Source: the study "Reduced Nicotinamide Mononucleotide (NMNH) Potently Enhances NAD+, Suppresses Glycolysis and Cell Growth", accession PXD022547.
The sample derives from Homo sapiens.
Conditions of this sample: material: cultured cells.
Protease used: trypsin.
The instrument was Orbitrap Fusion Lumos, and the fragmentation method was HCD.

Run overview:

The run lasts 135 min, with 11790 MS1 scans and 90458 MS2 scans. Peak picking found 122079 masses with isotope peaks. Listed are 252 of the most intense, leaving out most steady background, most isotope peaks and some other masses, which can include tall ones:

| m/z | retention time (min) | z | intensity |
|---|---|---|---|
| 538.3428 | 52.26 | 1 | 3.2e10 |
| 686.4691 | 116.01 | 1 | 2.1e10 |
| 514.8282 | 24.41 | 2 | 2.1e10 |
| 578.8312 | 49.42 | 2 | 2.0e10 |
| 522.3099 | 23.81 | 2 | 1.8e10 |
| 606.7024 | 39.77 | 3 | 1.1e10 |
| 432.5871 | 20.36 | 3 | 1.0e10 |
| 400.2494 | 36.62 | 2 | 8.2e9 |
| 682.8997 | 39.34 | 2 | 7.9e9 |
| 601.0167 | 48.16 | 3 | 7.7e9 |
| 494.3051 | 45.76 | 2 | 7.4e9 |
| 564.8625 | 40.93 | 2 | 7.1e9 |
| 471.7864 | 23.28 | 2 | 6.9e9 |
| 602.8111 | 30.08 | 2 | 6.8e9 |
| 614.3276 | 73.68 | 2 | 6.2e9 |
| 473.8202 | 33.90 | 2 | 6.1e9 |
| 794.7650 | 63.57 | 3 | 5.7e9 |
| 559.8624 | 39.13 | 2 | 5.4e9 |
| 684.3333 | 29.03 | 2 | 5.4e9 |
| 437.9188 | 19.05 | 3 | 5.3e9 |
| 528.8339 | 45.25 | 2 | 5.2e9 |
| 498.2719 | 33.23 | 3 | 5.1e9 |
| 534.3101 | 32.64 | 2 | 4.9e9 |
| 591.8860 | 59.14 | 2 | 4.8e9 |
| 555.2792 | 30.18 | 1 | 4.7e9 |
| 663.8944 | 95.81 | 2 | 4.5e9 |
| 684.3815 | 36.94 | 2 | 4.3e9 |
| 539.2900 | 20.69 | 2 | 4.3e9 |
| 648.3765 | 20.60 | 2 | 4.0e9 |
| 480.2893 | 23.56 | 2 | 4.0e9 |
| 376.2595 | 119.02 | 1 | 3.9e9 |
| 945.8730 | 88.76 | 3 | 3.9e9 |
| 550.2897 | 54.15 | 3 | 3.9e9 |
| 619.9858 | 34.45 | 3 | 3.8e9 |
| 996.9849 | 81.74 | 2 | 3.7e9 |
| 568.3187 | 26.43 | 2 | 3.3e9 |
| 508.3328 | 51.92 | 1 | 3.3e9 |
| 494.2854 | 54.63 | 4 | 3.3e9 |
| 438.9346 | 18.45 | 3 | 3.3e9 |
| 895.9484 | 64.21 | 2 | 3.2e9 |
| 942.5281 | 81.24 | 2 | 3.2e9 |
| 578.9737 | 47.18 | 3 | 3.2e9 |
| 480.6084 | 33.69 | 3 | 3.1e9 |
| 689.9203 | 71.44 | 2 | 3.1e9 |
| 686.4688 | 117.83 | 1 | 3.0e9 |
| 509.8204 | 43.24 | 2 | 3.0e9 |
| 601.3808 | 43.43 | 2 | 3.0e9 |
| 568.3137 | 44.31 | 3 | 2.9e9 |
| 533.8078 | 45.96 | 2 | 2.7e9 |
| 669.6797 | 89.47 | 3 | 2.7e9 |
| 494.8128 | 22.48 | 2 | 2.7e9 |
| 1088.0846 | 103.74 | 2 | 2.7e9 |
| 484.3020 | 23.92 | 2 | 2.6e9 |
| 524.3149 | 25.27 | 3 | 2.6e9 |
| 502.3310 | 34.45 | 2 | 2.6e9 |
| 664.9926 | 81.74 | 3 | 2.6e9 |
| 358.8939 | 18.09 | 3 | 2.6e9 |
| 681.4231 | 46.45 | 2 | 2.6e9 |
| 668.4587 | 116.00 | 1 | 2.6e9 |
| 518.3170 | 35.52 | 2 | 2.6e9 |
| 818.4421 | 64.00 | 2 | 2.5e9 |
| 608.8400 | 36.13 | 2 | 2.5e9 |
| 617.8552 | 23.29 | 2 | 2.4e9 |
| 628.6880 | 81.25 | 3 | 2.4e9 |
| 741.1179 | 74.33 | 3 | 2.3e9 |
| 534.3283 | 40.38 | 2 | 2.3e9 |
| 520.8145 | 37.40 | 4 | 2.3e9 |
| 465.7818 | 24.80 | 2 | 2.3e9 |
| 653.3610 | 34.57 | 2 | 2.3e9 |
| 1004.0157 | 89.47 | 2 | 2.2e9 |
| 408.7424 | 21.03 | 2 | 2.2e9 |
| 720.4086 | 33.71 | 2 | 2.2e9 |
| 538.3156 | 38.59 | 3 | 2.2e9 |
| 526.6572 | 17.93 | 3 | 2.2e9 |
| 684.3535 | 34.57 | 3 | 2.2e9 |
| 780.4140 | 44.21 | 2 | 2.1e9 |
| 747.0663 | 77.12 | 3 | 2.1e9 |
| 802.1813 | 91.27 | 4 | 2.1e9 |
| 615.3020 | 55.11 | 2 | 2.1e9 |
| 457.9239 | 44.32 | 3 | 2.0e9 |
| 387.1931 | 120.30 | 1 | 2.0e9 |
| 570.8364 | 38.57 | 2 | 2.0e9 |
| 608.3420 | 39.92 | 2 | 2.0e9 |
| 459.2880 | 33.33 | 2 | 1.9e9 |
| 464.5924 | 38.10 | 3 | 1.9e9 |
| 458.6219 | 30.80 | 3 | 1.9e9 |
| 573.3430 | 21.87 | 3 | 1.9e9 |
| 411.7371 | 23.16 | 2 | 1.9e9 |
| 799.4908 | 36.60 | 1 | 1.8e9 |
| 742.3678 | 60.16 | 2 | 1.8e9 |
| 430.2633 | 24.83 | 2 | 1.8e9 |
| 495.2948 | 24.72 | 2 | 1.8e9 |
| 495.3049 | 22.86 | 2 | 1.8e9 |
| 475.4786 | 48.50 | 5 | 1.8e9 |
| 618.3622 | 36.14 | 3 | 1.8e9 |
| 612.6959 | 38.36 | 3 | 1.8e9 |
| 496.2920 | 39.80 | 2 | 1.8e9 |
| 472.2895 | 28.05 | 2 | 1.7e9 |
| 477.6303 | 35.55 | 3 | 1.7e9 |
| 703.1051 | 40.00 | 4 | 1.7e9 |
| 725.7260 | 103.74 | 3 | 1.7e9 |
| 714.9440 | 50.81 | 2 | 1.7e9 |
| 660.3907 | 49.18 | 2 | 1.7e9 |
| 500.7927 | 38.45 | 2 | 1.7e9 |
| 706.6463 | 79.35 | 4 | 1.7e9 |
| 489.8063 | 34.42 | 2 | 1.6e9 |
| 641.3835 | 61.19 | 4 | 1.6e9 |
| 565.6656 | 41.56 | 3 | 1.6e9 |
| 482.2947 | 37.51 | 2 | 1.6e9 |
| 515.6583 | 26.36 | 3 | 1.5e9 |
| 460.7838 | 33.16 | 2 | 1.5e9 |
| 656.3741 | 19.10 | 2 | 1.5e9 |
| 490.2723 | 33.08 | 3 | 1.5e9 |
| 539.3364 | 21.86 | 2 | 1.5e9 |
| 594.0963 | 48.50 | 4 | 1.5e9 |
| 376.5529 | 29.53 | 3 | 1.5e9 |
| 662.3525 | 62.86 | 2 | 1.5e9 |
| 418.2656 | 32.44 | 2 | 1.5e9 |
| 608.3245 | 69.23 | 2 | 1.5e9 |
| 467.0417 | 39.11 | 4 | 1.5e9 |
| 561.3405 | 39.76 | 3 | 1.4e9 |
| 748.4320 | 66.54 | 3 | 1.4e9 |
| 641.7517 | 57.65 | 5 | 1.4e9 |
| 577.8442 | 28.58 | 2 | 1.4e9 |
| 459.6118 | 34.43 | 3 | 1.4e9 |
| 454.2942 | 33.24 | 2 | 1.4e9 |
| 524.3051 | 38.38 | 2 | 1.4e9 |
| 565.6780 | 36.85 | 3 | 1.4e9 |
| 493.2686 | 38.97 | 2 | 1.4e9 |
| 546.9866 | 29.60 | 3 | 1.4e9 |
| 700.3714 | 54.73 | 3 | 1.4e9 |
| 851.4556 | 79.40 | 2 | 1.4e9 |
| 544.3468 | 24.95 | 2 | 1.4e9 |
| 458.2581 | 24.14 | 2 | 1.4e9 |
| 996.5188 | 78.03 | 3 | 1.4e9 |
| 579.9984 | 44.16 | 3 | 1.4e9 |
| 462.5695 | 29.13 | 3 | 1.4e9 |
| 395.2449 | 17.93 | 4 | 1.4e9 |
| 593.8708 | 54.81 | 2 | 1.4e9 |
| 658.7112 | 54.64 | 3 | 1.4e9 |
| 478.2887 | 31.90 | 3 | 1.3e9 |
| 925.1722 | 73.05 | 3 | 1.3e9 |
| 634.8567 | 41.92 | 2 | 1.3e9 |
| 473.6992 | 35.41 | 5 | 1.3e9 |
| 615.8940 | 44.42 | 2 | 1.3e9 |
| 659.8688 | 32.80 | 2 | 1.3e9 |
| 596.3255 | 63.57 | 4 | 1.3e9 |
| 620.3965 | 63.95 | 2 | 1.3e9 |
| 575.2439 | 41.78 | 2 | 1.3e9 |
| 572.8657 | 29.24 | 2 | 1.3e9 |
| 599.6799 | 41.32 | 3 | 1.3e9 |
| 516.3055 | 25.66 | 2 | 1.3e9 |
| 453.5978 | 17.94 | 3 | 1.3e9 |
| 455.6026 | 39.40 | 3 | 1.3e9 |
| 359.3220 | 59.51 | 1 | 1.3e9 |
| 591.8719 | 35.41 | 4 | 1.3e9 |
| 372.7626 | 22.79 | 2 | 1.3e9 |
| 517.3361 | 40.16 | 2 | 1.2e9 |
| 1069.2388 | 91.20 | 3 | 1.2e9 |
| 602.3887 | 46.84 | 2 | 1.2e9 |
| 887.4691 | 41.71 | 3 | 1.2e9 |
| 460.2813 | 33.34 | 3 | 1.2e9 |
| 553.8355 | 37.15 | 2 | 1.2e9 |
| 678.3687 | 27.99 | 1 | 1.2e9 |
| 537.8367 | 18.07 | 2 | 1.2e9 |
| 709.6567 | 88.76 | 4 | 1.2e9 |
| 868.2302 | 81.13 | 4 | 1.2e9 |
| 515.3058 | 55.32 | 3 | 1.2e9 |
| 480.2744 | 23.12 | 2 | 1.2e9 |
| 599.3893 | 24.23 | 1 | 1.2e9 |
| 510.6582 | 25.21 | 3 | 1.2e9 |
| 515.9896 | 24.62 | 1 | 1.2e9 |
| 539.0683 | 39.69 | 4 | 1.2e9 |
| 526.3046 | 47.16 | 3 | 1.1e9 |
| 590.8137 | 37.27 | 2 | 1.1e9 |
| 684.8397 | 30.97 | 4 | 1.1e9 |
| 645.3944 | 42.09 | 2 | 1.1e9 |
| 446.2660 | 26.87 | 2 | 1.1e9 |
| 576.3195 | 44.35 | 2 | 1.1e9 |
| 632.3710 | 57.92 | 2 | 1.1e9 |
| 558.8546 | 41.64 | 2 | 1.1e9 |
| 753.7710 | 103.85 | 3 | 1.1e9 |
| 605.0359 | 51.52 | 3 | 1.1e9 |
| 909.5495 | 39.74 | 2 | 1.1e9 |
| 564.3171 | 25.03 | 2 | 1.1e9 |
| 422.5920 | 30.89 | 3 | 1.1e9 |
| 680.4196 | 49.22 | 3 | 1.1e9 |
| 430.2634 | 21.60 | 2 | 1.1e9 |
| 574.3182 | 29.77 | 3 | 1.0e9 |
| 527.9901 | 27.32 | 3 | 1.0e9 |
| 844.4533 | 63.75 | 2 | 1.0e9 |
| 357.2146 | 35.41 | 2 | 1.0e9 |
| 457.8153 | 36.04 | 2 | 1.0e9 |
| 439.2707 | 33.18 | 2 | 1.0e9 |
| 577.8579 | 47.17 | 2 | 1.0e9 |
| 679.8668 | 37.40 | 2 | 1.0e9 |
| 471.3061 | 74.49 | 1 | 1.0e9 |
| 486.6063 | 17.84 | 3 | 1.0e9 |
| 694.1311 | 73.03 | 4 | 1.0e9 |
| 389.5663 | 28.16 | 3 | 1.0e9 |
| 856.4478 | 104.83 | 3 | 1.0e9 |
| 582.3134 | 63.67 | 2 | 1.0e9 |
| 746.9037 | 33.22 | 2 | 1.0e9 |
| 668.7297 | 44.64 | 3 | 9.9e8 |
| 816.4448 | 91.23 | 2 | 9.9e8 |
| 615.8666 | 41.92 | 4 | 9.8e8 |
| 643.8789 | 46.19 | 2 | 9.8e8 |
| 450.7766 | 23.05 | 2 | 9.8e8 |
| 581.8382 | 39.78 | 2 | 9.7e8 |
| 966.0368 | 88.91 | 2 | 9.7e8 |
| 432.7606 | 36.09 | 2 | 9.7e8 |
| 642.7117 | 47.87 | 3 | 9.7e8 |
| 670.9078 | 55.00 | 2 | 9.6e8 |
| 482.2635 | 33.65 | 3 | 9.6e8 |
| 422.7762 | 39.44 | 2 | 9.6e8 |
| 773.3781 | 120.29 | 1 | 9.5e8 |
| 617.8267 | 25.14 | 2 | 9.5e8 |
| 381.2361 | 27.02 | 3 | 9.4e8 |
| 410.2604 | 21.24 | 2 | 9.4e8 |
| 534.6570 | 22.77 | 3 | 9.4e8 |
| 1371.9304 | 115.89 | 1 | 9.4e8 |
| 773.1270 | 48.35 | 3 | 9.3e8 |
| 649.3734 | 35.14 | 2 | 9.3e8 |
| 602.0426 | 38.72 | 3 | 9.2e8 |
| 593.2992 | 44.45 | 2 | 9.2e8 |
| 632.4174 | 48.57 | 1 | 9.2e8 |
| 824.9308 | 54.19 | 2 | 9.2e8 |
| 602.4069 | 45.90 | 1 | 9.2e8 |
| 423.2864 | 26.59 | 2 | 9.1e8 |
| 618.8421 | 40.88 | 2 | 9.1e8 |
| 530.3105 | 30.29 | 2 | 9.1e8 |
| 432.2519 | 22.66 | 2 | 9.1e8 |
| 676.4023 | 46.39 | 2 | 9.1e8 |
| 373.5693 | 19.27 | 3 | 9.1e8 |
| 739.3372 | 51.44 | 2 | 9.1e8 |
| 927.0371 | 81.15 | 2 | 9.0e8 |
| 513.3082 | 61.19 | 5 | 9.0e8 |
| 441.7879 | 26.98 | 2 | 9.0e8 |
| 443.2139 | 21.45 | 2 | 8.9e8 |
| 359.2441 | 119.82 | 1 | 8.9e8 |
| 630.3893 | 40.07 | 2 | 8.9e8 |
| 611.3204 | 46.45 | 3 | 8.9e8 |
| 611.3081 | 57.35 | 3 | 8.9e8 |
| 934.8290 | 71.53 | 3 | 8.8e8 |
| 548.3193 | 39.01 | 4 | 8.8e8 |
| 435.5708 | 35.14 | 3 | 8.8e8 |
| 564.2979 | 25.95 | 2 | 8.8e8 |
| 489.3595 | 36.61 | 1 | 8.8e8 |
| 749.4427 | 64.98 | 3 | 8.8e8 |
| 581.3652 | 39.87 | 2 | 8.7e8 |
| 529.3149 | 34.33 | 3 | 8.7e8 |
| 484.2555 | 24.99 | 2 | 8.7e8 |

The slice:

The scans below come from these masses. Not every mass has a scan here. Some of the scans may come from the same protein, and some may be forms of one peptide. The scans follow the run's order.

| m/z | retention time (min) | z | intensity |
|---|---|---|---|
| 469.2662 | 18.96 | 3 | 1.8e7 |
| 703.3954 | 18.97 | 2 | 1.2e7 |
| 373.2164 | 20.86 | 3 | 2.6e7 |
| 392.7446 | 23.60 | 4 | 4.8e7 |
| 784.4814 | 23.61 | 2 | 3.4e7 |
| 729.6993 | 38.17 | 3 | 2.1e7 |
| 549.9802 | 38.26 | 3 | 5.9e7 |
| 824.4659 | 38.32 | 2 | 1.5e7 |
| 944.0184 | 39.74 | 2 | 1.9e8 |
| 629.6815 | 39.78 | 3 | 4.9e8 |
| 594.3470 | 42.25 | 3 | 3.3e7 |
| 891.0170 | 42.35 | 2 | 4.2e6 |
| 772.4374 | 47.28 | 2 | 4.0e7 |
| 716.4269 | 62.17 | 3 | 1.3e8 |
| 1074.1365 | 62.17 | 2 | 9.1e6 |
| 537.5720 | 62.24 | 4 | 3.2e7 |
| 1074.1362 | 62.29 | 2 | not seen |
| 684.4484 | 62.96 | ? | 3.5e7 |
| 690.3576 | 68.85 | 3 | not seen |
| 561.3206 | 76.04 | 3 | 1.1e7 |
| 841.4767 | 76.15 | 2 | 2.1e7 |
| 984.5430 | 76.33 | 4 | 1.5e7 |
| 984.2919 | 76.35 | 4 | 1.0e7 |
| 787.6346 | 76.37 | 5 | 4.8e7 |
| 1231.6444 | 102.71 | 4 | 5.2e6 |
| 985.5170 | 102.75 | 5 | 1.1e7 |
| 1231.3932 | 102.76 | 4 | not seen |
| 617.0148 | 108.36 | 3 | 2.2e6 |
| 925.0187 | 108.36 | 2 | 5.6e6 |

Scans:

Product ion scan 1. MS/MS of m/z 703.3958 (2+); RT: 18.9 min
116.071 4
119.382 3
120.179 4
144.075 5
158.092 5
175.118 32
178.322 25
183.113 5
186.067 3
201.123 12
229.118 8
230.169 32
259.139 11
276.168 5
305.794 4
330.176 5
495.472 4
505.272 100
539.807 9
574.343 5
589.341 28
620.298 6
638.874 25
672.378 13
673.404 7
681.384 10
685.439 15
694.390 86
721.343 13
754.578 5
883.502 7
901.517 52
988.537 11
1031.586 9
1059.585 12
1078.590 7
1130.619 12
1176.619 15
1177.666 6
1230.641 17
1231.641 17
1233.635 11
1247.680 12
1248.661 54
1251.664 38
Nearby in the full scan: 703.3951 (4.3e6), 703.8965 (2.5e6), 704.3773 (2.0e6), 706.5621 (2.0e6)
Ion assignments:
mz,ion
175.118,y1
276.168,y2
505.272,y5
620.298,y6
721.343,y7
1078.590,y8
539.807,y8^2
1177.666,y9
589.341,y9^2
638.874,y10^2
229.118,b2
685.439,b4
901.517,b6
988.537,b7
1059.585,b8
1130.619,b9
158.092,y1-17
259.139,y2-17
330.176,y3-17
883.502,b6-18
201.123,a2
1031.586,a8
694.390,parent-18^2
673.404,int. VK(tmt)TD
230.169,whole tag
ID: EVVK(tmt)TDSAATR
Estimated confidence: confident
Protein: Zinc finger protein ZPR1 (ZPR1, O75312)

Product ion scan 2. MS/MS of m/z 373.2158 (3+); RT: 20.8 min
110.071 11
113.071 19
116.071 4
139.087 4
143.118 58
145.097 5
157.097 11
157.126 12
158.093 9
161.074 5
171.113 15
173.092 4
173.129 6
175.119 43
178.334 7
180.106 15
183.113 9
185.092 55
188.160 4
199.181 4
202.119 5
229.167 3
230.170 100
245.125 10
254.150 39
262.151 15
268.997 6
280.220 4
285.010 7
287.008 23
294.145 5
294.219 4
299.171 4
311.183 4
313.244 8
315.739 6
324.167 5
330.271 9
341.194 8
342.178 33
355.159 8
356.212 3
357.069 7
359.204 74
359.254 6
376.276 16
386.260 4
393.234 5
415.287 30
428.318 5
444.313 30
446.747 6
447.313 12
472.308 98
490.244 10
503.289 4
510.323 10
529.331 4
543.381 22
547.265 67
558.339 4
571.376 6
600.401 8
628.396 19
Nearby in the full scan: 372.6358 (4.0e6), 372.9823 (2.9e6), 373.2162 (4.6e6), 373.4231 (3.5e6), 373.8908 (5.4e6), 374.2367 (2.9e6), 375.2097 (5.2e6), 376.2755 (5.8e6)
Ion assignments:
mz,ion
175.119,y1
262.151,y2
359.204,y3
180.106,y3^2
490.244,y4
547.265,y5
415.287,b2
472.308,b3
571.376,b4
628.396,b5
158.093,y1-17
245.125,y2-17
341.194,y3-18
342.178,y3-17
330.271,a1
444.313,a3
543.381,a4
600.401,a5
157.097,int. GV
185.092,int. PS
230.170,whole tag
ID: K(tmt)GGVGMPSR
Estimated confidence: probable
Protein: Rho guanine nucleotide exchange factor 1 (ARHGEF1, Q92888)

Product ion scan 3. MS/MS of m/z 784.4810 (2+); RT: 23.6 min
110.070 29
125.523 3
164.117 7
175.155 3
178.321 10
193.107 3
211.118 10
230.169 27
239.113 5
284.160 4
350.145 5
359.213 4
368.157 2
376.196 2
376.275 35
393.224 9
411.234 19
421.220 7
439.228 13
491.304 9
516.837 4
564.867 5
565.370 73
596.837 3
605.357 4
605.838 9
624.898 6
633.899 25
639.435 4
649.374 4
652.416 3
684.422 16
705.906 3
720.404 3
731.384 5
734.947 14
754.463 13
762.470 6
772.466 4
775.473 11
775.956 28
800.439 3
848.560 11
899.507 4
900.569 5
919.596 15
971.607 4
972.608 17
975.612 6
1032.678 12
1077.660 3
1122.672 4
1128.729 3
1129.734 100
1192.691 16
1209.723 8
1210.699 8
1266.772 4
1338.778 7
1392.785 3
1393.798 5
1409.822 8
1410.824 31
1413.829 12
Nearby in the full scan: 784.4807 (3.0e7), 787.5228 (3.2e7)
Ion assignments:
mz,ion
376.275,y1
491.304,y2
848.560,y3
919.596,y4
1032.678,y5
516.837,y5^2
1129.734,y6
565.370,y6^2
633.899,y7^2
684.422,y8^2
734.947,y9^2
439.228,b4
649.374,b6
720.404,b7
1077.660,b8
1192.691,b9
624.898,y7-18^2
284.160,b3-18
421.220,b4-18
411.234,a4
775.473,parent-18^2
211.118,int. TH-28
239.113,int. TH
639.435,int. PLAK(tmt)
754.463,int. PLAK(tmt)D
110.070,H immonium
230.169,whole tag
ID: VTTHPLAK(tmt)DK(tmt)
Estimated confidence: confident
Protein: Parkinson disease protein 7 (PARK7, Q99497)

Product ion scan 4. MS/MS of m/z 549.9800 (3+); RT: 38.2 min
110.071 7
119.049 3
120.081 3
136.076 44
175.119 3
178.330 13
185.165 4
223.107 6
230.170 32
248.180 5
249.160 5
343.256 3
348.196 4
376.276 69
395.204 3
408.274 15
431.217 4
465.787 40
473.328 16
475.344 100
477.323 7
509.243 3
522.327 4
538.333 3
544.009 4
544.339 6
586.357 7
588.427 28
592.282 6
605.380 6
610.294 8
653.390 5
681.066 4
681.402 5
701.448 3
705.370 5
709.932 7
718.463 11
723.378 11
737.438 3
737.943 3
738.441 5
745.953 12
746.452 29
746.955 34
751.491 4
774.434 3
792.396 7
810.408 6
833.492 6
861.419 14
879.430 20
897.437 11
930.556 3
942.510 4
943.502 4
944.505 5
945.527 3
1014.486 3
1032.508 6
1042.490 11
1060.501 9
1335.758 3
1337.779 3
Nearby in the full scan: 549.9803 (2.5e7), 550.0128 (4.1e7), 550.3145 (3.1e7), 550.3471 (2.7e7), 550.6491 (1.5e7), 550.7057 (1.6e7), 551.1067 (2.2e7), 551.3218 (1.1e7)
Ion assignments:
mz,ion
376.276,y1
475.344,y2
588.427,y3
751.491,y4
395.204,b4
509.243,b6
610.294,b7
723.378,b8
810.408,b9
897.437,b10
1060.501,b11
592.282,b7-18
705.370,b8-18
792.396,b9-18
879.430,b10-18
1042.490,b11-18
1032.508,a11
110.071,H immonium
136.076,Y immonium
230.170,whole tag
ID: VGTHGGTLSSYIVK(tmt)
Estimated confidence: confident
Protein: WD repeat-containing protein 70 (WDR70, Q9NW82)

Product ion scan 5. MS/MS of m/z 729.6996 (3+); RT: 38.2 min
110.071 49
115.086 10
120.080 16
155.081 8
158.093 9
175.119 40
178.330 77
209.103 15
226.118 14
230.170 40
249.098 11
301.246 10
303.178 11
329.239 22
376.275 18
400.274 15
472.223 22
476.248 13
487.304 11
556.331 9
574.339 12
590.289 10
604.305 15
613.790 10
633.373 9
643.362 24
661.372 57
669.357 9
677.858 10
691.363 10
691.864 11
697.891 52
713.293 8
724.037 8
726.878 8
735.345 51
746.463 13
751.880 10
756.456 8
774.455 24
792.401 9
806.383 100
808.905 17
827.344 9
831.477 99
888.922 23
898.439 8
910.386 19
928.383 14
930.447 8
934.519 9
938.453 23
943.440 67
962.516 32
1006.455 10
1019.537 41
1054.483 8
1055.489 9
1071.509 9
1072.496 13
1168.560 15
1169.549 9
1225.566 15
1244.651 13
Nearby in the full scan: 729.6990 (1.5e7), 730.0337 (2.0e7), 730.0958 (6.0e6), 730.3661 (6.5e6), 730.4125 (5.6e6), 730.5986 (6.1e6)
Ion assignments:
mz,ion
175.119,y1
476.248,y4
604.305,y5
735.345,y6
806.383,y7
943.440,y8
472.223,y8^2
1071.509,y9
1168.560,y10
1225.566,y11
329.239,b1
400.274,b2
487.304,b3
574.339,b4
661.372,b5
774.455,b6
831.477,b7
962.516,b8
1019.537,b9
1244.651,b11
691.363,b12^2
726.878,b13^2
792.401,b14^2
158.093,y1-17
1054.483,y9-17
556.331,b4-18
643.362,b5-18
898.439,b16-17^2
301.246,a1
633.373,a5
746.463,a6
934.519,a8
155.081,int. GP
209.103,int. HA
226.118,int. PQ
110.071,H immonium
230.170,whole tag
691.864,b12^2 isotope
1055.489,y9-17 isotope
ID: (tmt)-VASSSLGMGPQHAMQTAER
Estimated confidence: confident
Protein: DNA topoisomerase 3-beta-1 (TOP3B, O95985)

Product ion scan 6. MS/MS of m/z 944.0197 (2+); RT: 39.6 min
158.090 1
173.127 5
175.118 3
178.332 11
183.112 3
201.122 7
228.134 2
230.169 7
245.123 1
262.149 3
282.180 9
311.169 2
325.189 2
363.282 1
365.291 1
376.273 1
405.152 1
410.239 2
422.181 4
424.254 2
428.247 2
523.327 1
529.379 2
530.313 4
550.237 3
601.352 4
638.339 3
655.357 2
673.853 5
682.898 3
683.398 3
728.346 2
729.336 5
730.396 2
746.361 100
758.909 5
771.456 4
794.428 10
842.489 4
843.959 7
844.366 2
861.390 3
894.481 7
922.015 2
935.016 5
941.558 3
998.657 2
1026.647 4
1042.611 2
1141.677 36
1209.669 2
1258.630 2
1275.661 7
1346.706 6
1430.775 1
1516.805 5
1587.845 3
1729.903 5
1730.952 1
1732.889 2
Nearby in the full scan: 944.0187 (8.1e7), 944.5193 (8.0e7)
Ion assignments:
mz,ion
175.118,y1
262.149,y2
422.181,y3
550.237,y4
746.361,y6
861.390,y7
1275.661,y9
638.339,y9^2
1346.706,y10
673.853,y10^2
730.396,y11^2
1516.805,y12
758.909,y12^2
1587.845,y13
794.428,y13^2
843.959,y14^2
894.481,y15^2
201.122,b2
428.247,b5
1026.647,b9
1141.677,b10
158.090,y1-17
245.123,y2-17
405.152,y3-17
728.346,y6-18
729.336,y6-17
844.366,y7-17
1258.630,y9-17
183.112,b2-18
282.180,b3-18
410.239,b5-18
523.327,b6-18
173.127,a2
998.657,a9
935.016,parent-18^2
228.134,int. VQ
530.313,int. GK(tmt)D
601.352,int. AGK(tmt)D
230.169,whole tag
ID: VTVAGLAGK(tmt)DPVQC(cam)SR
Estimated confidence: confident
Protein: Parkinson disease protein 7 (PARK7, Q99497)

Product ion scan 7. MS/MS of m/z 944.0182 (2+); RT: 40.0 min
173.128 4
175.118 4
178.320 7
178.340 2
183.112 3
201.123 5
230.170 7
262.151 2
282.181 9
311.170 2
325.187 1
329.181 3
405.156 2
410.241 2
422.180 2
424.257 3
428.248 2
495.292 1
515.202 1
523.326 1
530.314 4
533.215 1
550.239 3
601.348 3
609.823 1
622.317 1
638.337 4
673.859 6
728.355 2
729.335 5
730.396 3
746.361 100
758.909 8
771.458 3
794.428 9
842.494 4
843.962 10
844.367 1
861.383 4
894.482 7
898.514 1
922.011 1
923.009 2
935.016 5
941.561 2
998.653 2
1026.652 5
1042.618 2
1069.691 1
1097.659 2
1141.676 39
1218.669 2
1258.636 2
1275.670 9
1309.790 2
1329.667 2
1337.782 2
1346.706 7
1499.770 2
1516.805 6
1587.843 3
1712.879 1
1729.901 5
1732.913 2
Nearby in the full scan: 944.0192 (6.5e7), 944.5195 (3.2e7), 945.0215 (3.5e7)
Same precursor as scan 6 and at about the same time. The peaks in common include that scan's y10^2, y11^2, y12, y12^2, y13, y13^2, y14^2 and y15^2.
Ion assignments:
mz,ion
175.118,y1
262.151,y2
422.180,y3
550.239,y4
746.361,y6
861.383,y7
609.823,y8^2
1275.670,y9
638.337,y9^2
1346.706,y10
673.859,y10^2
730.396,y11^2
1516.805,y12
758.909,y12^2
1587.843,y13
794.428,y13^2
843.962,y14^2
894.482,y15^2
201.123,b2
428.248,b5
1026.652,b9
1141.676,b10
1337.782,b12
405.156,y3-17
533.215,y4-17
728.355,y6-18
729.335,y6-17
844.367,y7-17
1258.636,y9-17
1329.667,y10-17
1499.770,y12-17
183.112,b2-18
282.181,b3-18
410.241,b5-18
523.326,b6-18
173.128,a2
998.653,a9
935.016,parent-18^2
325.187,int. PVQ
329.181,int. TVAG
530.314,int. GK(tmt)D
601.348,int. AGK(tmt)D
230.170,whole tag
ID: VTVAGLAGK(tmt)DPVQC(cam)SR
Estimated confidence: confident
Protein: Parkinson disease protein 7 (PARK7, Q99497)

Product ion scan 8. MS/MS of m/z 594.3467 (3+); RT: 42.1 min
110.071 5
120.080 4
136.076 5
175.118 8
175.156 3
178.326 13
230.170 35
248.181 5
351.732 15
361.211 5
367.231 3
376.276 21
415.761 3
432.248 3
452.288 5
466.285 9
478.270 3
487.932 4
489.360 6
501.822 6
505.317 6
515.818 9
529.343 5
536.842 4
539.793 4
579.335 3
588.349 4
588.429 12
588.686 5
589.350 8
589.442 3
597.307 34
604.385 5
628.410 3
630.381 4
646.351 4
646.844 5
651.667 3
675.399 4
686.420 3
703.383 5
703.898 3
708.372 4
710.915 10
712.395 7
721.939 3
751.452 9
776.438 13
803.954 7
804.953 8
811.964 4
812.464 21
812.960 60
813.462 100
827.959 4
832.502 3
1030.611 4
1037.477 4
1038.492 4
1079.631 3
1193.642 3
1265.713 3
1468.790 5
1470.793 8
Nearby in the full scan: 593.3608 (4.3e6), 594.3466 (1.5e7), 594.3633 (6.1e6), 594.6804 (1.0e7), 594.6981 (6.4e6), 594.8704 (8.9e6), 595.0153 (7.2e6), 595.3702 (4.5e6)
Ion assignments:
mz,ion
376.276,y1
489.360,y2
588.429,y3
832.502,y5
675.399,y7^2
710.915,y8^2
361.211,b1
432.248,b2
539.793,b5^2
597.307,b6^2
646.844,b7^2
703.383,b8^2
588.349,parent-18^3
230.170,whole tag
588.686,parent-18^3 isotope
ID: (tmt)-MAC(cam)K(tmt)EDVLK(tmt)
Estimated confidence: confident
Protein: Golgi apparatus protein 1 (GLG1, Q92896)

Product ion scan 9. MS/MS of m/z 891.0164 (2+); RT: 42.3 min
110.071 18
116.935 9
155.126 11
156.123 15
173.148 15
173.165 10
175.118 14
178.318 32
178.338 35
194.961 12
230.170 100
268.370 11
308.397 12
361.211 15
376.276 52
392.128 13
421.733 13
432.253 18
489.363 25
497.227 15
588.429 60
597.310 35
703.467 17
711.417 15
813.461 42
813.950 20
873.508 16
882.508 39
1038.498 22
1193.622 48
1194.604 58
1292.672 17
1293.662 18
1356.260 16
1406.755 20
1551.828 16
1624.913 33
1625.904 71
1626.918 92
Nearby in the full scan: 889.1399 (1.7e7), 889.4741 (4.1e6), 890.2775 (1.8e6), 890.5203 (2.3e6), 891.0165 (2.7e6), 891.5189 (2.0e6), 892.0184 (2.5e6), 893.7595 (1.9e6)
Same neutral mass as scan 8, at another charge and at about the same time. The peaks in common include scan 8's b1, b2, b6^2, y1, y2 and y3.
Ion assignments:
mz,ion
376.276,y1
489.363,y2
588.429,y3
703.467,y4
361.211,b1
432.253,b2
1193.622,b6
597.310,b6^2
1292.672,b7
882.508,parent-17^2
230.170,whole tag
ID: (tmt)-MAC(cam)K(tmt)EDVLK(tmt)
Estimated confidence: confident
Protein: Golgi apparatus protein 1 (GLG1, Q92896)

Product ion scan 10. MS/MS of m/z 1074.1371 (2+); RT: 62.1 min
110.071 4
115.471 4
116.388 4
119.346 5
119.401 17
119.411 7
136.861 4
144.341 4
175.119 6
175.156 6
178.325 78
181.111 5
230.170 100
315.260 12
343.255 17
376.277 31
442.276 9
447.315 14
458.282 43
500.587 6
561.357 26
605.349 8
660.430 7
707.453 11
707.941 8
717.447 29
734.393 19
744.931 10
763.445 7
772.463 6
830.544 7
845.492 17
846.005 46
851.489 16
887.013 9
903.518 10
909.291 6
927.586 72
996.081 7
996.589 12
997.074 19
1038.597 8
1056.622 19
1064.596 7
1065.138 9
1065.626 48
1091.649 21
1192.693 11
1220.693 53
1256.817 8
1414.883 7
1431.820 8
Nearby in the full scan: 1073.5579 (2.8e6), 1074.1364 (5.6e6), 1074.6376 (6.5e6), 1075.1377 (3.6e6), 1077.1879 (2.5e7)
Ion assignments:
mz,ion
376.277,y1
447.315,y2
561.357,y3
660.430,y4
717.447,y5
830.544,y6
927.586,y7
1056.622,y8
707.453,y9^2
845.492,y11^2
343.255,b1
458.282,b2
605.349,b3
734.393,b4
1091.649,b5
1220.693,b6
763.445,y10-17^2
315.260,a1
1192.693,a6
1065.138,parent-18^2
1065.626,parent-17^2
230.170,whole tag
ID: (tmt)-IDFEK(tmt)EPLGVNAK(tmt)
Estimated confidence: confident
Protein: Cytoplasmic aconitate hydratase (ACO1, P21399)

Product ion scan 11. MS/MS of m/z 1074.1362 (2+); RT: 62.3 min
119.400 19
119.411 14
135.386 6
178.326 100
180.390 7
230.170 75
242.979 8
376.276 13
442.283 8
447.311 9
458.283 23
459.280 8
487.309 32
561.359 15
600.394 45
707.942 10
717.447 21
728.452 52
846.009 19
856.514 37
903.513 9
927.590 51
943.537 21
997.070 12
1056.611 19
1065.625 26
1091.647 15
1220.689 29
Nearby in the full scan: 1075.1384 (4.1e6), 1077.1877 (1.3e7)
The same precursor as scan 10 and at about the same time. The peaks in common include scan 10's b5, b6, y1, y2, y3, y5, y7 and y8.
Ion assignments:
mz,ion
376.276,y1
447.311,y2
561.359,y3
717.447,y5
927.590,y7
1056.611,y8
458.283,b2
1091.647,b5
1220.689,b6
1065.625,parent-17^2
230.170,whole tag
ID: (tmt)-IDFEK(tmt)EPLGVNAK(tmt)
Estimated confidence: confident
Protein: Cytoplasmic aconitate hydratase (ACO1, P21399)

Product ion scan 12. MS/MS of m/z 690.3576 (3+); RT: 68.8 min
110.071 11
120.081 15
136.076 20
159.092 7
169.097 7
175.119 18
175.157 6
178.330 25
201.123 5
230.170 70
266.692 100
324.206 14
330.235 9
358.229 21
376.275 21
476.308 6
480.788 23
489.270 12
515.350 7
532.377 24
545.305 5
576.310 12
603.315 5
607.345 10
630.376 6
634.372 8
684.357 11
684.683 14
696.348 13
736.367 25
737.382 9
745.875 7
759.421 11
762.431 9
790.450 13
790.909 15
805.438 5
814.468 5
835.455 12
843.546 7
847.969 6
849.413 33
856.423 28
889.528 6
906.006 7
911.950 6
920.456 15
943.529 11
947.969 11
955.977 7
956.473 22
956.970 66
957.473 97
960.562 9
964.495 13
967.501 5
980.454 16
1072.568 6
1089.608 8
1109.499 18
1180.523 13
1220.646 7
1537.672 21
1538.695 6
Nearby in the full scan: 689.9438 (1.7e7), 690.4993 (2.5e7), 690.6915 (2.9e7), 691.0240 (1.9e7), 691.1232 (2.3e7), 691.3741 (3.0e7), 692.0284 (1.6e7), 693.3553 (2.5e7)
Ion assignments:
mz,ion
175.119,y1
532.377,y2
266.692,y2^2
324.206,y3^2
889.528,y5
960.562,y6
480.788,y6^2
1089.608,y7
545.305,y7^2
1220.646,y8
790.909,y11^2
856.423,y12^2
358.229,b1
489.270,b2
849.413,b5
980.454,b6
1109.499,b7
1180.523,b8
1537.672,b11
947.969,b12^2
515.350,y2-17
630.376,y3-17
759.421,y4-17
943.529,y6-17
1072.568,y7-17
330.235,a1
684.357,parent-18^3
684.683,parent-17^3
230.170,whole tag
ID: (tmt)-QMSC(cam)LMEALEDK(tmt)R
Estimated confidence: confident
Protein: Golgi apparatus protein 1 (GLG1, Q92896)

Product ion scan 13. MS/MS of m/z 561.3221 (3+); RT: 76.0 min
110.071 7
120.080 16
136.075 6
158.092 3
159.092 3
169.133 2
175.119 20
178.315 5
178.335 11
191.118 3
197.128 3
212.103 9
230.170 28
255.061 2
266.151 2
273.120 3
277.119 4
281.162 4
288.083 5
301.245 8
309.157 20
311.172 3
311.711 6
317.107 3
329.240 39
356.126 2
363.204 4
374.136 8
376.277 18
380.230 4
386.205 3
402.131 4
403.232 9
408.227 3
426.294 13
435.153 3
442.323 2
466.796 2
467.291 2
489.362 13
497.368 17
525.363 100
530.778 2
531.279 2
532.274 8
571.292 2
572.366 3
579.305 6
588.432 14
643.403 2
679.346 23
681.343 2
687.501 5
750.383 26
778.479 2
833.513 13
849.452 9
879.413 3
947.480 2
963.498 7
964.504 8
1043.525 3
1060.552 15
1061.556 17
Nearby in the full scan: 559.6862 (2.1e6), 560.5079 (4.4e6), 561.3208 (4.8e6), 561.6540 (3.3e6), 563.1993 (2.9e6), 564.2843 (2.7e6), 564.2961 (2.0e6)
Ion assignments:
mz,ion
175.119,y1
403.232,y3
532.274,y4
679.346,y5
750.383,y6
849.452,y7
963.498,y8
1060.552,y9
530.778,y9^2
579.305,y10^2
329.240,b1
426.294,b2
525.363,b3
833.513,b6
158.092,y1-17
273.120,y2-17
386.205,y3-17
1043.525,y9-17
301.245,a1
497.368,a3
169.133,int. PV-28
197.128,int. PV
212.103,int. PN
277.119,int. FE
309.157,int. PPN
311.172,int. PNV
408.227,int. VPPN
120.080,F immonium
230.170,whole tag
531.279,y9^2 isotope
964.504,y8 isotope
1061.556,y9 isotope
ID: (tmt)-VPVPPNVAFELDR
Estimated confidence: confident
Protein: Rho guanine nucleotide exchange factor 1 (ARHGEF1, Q92888)

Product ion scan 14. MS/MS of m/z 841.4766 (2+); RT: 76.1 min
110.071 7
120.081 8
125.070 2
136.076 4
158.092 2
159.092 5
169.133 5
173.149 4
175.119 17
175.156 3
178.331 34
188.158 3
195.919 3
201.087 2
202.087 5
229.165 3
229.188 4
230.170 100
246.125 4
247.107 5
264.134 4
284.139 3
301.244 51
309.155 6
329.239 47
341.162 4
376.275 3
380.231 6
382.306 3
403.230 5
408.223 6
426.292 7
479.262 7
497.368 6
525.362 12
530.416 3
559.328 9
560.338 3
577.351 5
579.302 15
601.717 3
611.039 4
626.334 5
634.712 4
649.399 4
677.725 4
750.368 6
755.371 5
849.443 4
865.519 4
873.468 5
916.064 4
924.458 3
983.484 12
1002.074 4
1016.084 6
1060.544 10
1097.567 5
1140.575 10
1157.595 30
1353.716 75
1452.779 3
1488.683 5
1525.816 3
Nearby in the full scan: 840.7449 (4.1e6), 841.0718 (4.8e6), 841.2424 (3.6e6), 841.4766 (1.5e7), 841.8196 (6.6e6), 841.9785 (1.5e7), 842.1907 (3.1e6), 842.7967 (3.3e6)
The same neutral mass as scan 13, at another charge and at about the same time. The peaks in common include that scan's b1, b2, b3, y1, y3, y7, y9 and y10^2.
Ion assignments:
mz,ion
175.119,y1
403.230,y3
849.443,y7
1060.544,y9
1157.595,y10
579.302,y10^2
1353.716,y12
329.239,b1
426.292,b2
525.362,b3
158.092,y1-17
1140.575,y10-17
301.244,a1
497.368,a3
309.155,int. PPN
408.223,int. VPPN
479.262,int. PPNVA
626.334,int. PPNVAF
120.081,F immonium
230.170,whole tag
ID: (tmt)-VPVPPNVAFELDR
Estimated confidence: confident
Protein: Rho guanine nucleotide exchange factor 1 (ARHGEF1, Q92888)

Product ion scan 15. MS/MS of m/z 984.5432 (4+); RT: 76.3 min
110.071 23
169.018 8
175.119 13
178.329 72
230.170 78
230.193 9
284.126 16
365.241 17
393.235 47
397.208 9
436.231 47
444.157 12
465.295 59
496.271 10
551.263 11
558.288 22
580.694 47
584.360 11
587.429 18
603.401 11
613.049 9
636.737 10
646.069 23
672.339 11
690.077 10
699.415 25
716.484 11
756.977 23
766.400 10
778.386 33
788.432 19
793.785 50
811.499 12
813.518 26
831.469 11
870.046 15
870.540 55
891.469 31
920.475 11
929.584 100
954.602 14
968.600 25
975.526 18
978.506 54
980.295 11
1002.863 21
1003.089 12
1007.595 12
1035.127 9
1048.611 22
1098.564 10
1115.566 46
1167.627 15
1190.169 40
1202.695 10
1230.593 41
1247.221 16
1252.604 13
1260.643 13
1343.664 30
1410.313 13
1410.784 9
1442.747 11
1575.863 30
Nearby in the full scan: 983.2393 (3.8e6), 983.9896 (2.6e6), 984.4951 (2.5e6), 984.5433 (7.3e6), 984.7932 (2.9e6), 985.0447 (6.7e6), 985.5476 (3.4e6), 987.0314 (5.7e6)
Ion assignments:
mz,ion
175.119,y1
436.231,y3
551.263,y4
778.386,y6
891.469,y7
978.506,y8
1115.566,y9
558.288,y9^2
1230.593,y10
1343.664,y11
672.339,y11^2
1442.747,y12
587.429,b1
929.584,b5
465.295,b5^2
756.977,b8^2
813.518,b9^2
870.540,b10^2
580.694,b10^3
613.049,b11^3
968.600,b12^2
646.069,b12^3
1048.611,b13^2
699.415,b13^3
1190.169,b16^2
793.785,b16^3
831.469,b17^3
1410.313,b20^2
284.126,int. PAD
397.208,int. PADL
444.157,int. C(cam)PAD
584.360,int. PEK(tmt)
110.071,H immonium
230.170,whole tag
ID: (tmt)-K(tmt)LGGDPEK(tmt)INPVC(cam)PADLVIDHSIQVDFNR at M+1
Estimated confidence: confident
Protein: Cytoplasmic aconitate hydratase (ACO1, P21399)

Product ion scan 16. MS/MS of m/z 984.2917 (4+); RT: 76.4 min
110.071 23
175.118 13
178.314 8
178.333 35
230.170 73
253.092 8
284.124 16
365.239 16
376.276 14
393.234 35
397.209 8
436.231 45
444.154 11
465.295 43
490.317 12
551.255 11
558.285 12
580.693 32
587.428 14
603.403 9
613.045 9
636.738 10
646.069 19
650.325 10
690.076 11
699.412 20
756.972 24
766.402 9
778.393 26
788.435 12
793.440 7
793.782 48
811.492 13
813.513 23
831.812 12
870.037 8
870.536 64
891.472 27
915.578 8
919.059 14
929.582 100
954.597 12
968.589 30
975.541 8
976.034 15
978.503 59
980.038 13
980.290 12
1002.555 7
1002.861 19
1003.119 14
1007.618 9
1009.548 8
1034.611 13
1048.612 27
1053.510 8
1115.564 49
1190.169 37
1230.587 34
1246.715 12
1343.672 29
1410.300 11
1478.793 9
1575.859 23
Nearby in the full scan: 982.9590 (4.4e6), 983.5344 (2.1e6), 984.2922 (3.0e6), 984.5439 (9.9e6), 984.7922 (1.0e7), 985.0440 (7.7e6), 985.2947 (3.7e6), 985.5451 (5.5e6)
Ion assignments:
mz,ion
175.118,y1
436.231,y3
551.255,y4
650.325,y5
778.393,y6
891.472,y7
978.503,y8
1115.564,y9
558.285,y9^2
1230.587,y10
1343.672,y11
587.428,b1
929.582,b5
465.295,b5^2
756.972,b8^2
813.513,b9^2
870.536,b10^2
580.693,b10^3
919.059,b11^2
613.045,b11^3
968.589,b12^2
646.069,b12^3
1048.612,b13^2
699.412,b13^3
1190.169,b16^2
793.782,b16^3
1246.715,b17^2
1410.300,b20^2
980.038,parent-17^4
253.092,int. DH
284.124,int. PAD
397.209,int. PADL
444.154,int. C(cam)PAD
811.492,int. PEK(tmt)IN
110.071,H immonium
230.170,whole tag
980.290,parent-17^4 isotope
ID: (tmt)-K(tmt)LGGDPEK(tmt)INPVC(cam)PADLVIDHSIQVDFNR
Estimated confidence: confident
Protein: Cytoplasmic aconitate hydratase (ACO1, P21399)

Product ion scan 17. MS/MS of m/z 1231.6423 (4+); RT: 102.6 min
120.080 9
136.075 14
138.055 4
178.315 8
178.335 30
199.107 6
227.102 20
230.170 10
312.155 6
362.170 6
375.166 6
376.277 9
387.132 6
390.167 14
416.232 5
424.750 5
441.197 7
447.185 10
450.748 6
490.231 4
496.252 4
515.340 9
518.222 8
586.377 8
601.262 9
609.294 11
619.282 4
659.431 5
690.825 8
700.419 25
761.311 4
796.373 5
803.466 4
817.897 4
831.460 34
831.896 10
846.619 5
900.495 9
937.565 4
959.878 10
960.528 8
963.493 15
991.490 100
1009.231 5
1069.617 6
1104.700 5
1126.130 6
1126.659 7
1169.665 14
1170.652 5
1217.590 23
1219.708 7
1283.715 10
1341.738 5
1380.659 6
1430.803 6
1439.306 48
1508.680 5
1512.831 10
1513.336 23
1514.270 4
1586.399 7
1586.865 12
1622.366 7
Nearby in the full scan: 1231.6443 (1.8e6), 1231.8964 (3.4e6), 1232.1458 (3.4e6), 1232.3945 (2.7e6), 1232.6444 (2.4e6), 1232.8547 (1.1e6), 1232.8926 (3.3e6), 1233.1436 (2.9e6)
Ion assignments:
mz,ion
376.277,y1
846.619,y3
1104.700,y5
1219.708,y6
937.565,y12^2
1069.617,y14^2
1169.665,y16^2
1283.715,y18^2
1439.306,y21^2
959.878,y21^3
1512.831,y22^2
1586.399,y23^2
515.340,b3
586.377,b4
700.419,b5
831.460,b6
991.490,b7
1217.590,b9
1380.659,b10
1508.680,b12
1430.803,y21-17^2
803.466,a6
963.493,a7
199.107,int. PE-28
227.102,int. PE
312.155,int. PVD
387.132,int. C(cam)PE
390.167,int. PEY
441.197,int. PVDE
447.185,int. PEYG
518.222,int. PEYGA
120.080,F immonium
136.075,Y immonium
230.170,whole tag
1513.336,y22^2 isotope
ID: (tmt)-ATIANMC(cam)PEYGATAAFFPVDEVSITYLVQTGRDEEK(tmt)LK(tmt) at M+1
Estimated confidence: confident
Protein: Cytoplasmic aconitate hydratase (ACO1, P21399)

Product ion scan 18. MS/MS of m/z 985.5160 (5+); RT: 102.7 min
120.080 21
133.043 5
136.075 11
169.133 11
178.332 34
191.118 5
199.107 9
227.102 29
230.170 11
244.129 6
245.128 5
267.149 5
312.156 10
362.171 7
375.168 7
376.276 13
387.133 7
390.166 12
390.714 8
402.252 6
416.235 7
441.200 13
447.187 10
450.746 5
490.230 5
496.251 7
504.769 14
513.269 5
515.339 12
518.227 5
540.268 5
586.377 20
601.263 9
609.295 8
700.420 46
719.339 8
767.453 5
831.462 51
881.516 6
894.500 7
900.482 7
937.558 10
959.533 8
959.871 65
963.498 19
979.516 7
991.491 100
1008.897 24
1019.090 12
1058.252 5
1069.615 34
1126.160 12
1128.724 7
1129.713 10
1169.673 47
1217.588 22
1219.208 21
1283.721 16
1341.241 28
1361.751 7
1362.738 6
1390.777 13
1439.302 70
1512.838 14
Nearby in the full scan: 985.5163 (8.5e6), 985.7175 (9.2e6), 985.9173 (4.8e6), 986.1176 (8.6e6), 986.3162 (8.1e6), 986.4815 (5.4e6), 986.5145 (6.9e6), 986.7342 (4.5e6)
Ion assignments:
mz,ion
376.276,y1
767.453,y9^2
937.558,y12^2
1019.090,y13^2
1069.615,y14^2
1126.160,y15^2
1169.673,y16^2
1219.208,y17^2
1283.721,y18^2
1341.241,y19^2
894.500,y19^3
1390.777,y20^2
1439.302,y21^2
959.871,y21^3
1512.838,y22^2
1008.897,y22^3
402.252,b2
515.339,b3
586.377,b4
700.420,b5
831.462,b6
991.491,b7
1217.588,b9
963.498,a7
199.107,int. PE-28
227.102,int. PE
244.129,int. ATA
245.128,int. FP
312.156,int. PVD
387.133,int. C(cam)PE
390.166,int. PEY
441.200,int. PVDE
447.187,int. PEYG
518.227,int. PEYGA
540.268,int. PVDEV
120.080,F immonium
133.043,C(cam) immonium
136.075,Y immonium
230.170,whole tag
ID: (tmt)-ATIANMC(cam)PEYGATAAFFPVDEVSITYLVQTGRDEEK(tmt)LK(tmt) at M+1
Estimated confidence: confident
Protein: Cytoplasmic aconitate hydratase (ACO1, P21399)

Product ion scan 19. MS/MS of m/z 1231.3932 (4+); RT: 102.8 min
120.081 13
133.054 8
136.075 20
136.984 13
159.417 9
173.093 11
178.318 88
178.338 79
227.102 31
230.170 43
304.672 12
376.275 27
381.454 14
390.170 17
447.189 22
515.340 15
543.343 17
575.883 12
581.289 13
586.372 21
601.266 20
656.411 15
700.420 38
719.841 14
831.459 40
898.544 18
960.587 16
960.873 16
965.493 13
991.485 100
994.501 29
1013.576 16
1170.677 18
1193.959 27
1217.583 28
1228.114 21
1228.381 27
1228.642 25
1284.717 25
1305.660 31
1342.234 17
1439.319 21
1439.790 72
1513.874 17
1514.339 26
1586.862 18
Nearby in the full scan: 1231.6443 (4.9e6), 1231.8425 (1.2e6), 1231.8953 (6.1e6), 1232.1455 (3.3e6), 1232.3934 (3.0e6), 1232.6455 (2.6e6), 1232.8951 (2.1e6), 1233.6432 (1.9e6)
Ion assignments:
mz,ion
376.275,y1
515.340,b3
586.372,b4
700.420,b5
831.459,b6
991.485,b7
1217.583,b9
447.189,int. PEYG
120.081,F immonium
136.075,Y immonium
230.170,whole tag
ID: (tmt)-ATIANMC(cam)PEYGATAAFFPVDEVSITYLVQTGRDEEK(tmt)LK(tmt)
Estimated confidence: possible
Protein: Cytoplasmic aconitate hydratase (ACO1, P21399), if the peptide is right

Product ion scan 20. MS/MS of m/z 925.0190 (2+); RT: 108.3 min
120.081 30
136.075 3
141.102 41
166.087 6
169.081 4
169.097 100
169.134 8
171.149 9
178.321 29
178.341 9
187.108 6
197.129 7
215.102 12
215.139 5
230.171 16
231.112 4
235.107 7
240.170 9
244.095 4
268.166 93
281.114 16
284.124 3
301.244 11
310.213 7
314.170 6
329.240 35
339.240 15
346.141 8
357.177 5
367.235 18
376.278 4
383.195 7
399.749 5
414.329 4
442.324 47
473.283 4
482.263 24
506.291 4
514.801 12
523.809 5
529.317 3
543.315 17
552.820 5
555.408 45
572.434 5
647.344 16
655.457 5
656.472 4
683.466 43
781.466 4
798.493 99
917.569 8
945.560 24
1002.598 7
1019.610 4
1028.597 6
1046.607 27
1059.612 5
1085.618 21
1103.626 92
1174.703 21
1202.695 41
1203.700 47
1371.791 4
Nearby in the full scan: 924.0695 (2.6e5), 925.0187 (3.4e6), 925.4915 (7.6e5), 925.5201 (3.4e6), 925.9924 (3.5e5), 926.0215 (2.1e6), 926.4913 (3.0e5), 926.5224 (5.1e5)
Ion assignments:
mz,ion
166.087,y1
281.114,y2
647.344,y6
329.240,b1
442.324,b2
555.408,b3
683.466,b4
798.493,b5
945.560,b6
1046.607,b7
1103.626,b8
1202.695,b9
781.466,b5-17
1028.597,b7-18
1085.618,b8-18
301.244,a1
414.329,a2
917.569,a6
1174.703,a9
141.102,int. PA-28
169.097,int. PA
169.134,int. VP-28
187.108,int. VD-28
197.129,int. VP
215.102,int. VD
244.095,int. QD
268.166,int. VPA
314.170,int. VVD
357.177,int. LQD
367.235,int. VPAV
482.263,int. PAVVD
120.081,F immonium
230.171,whole tag
1203.700,b9 isotope
ID: (tmt)-VILQDFTGVPAVVDF
Estimated confidence: confident
Protein: Cytoplasmic aconitate hydratase (ACO1, P21399)

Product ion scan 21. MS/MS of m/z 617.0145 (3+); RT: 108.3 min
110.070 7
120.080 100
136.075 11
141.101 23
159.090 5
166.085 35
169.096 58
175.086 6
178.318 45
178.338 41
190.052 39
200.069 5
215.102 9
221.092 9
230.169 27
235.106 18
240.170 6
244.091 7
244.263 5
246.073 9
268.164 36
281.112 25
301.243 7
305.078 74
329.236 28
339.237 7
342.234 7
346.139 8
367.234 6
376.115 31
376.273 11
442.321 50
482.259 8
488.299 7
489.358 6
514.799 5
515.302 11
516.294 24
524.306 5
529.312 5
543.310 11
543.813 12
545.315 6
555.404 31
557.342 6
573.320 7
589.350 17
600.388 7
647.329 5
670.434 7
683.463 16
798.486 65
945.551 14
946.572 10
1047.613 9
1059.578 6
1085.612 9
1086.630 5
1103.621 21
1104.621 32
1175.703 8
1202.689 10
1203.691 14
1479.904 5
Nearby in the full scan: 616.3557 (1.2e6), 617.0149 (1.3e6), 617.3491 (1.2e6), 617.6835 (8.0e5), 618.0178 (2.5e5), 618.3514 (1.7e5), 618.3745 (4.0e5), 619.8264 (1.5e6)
Same neutral mass as scan 20, at another charge and at about the same time. Recurring here: that scan's b4, b5, b6, b8, b9, y1, y2 and y6.
Ion assignments:
mz,ion
166.085,y1
281.112,y2
647.329,y6
329.236,b1
442.321,b2
555.404,b3
683.463,b4
798.486,b5
945.551,b6
1103.621,b8
1202.689,b9
1085.612,b8-18
301.243,a1
268.164,int. VPA
367.234,int. VPAV
482.259,int. PAVVD
120.080,F immonium
230.169,whole tag
1203.691,b9 isotope
ID: (tmt)-VILQDFTGVPAVVDF
Estimated confidence: confident
Protein: Cytoplasmic aconitate hydratase (ACO1, P21399)

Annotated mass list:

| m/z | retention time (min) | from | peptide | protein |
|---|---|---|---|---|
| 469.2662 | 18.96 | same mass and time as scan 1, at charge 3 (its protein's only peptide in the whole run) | EVVK(tmt)TDSAATR | ZPR1 (rests on one peptide) |
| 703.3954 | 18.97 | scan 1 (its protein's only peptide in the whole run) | EVVK(tmt)TDSAATR | ZPR1 (rests on one peptide) |
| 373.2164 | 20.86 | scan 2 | K(tmt)GGVGMPSR | ARHGEF1 |
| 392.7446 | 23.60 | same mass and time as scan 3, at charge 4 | VTTHPLAK(tmt)DK(tmt) | PARK7 |
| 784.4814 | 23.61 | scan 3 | VTTHPLAK(tmt)DK(tmt) | PARK7 |
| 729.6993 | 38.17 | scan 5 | (tmt)-VASSSLGMGPQHAMQTAER | TOP3B |
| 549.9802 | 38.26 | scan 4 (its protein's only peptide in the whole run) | VGTHGGTLSSYIVK(tmt) | WDR70 (rests on one peptide) |
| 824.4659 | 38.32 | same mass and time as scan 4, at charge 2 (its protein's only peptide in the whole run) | VGTHGGTLSSYIVK(tmt) | WDR70 (rests on one peptide) |
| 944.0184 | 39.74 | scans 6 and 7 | VTVAGLAGK(tmt)DPVQC(cam)SR | PARK7 |
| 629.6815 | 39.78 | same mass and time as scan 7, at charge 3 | VTVAGLAGK(tmt)DPVQC(cam)SR | PARK7 |
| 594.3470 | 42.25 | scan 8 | (tmt)-MAC(cam)K(tmt)EDVLK(tmt) | GLG1 |
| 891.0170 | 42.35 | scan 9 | (tmt)-MAC(cam)K(tmt)EDVLK(tmt) | GLG1 |
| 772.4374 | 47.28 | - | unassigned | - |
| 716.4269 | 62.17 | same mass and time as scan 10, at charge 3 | (tmt)-IDFEK(tmt)EPLGVNAK(tmt) | ACO1 |
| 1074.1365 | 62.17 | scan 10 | (tmt)-IDFEK(tmt)EPLGVNAK(tmt) | ACO1 |
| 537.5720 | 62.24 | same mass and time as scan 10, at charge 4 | (tmt)-IDFEK(tmt)EPLGVNAK(tmt) | ACO1 |
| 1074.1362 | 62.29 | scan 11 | (tmt)-IDFEK(tmt)EPLGVNAK(tmt) | ACO1 |
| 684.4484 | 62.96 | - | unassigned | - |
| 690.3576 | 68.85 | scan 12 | (tmt)-QMSC(cam)LMEALEDK(tmt)R | GLG1 |
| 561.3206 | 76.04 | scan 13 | (tmt)-VPVPPNVAFELDR | ARHGEF1 |
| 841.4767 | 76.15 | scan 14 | (tmt)-VPVPPNVAFELDR | ARHGEF1 |
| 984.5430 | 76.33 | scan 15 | (tmt)-K(tmt)LGGDPEK(tmt)INPVC(cam)PADLVIDHSIQVDFNR at M+1 | ACO1 |
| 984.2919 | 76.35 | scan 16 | (tmt)-K(tmt)LGGDPEK(tmt)INPVC(cam)PADLVIDHSIQVDFNR | ACO1 |
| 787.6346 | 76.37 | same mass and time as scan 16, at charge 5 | (tmt)-K(tmt)LGGDPEK(tmt)INPVC(cam)PADLVIDHSIQVDFNR | ACO1 |
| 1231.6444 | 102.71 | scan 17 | (tmt)-ATIANMC(cam)PEYGATAAFFPVDEVSITYLVQTGRDEEK(tmt)LK(tmt) at M+1 | ACO1 |
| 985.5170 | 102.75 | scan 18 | (tmt)-ATIANMC(cam)PEYGATAAFFPVDEVSITYLVQTGRDEEK(tmt)LK(tmt) at M+1 | ACO1 |
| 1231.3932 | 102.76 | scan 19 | (tmt)-ATIANMC(cam)PEYGATAAFFPVDEVSITYLVQTGRDEEK(tmt)LK(tmt) (uncertain) | ACO1, if the peptide is right |
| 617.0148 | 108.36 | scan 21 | (tmt)-VILQDFTGVPAVVDF | ACO1 |
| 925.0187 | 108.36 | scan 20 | (tmt)-VILQDFTGVPAVVDF | ACO1 |

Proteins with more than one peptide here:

- Scans 2, 13 and 14: 2 peptides of Rho guanine nucleotide exchange factor 1 (ARHGEF1, Q92888). These scans cover residues 112-124 and 302-310 of its 912 residues.
- Scans 3, 6 and 7: 2 peptides of Parkinson disease protein 7 (PARK7, Q99497). These scans cover residues 33-48 and 123-132 of its 189 residues.
- Scans 8, 9 and 12: 2 peptides of Golgi apparatus protein 1 (GLG1, Q92896). These scans cover residues 757-765 and 1089-1101 of its 1179 residues.
- Scans 10, 11, 15, 16, 17, 18, 20 and 21: 4 peptides of Cytoplasmic aconitate hydratase (ACO1, P21399). These scans cover residues 83-97, 106-134, 294-331 and 568-580 of its 889 residues. Scan 19 may belong here too.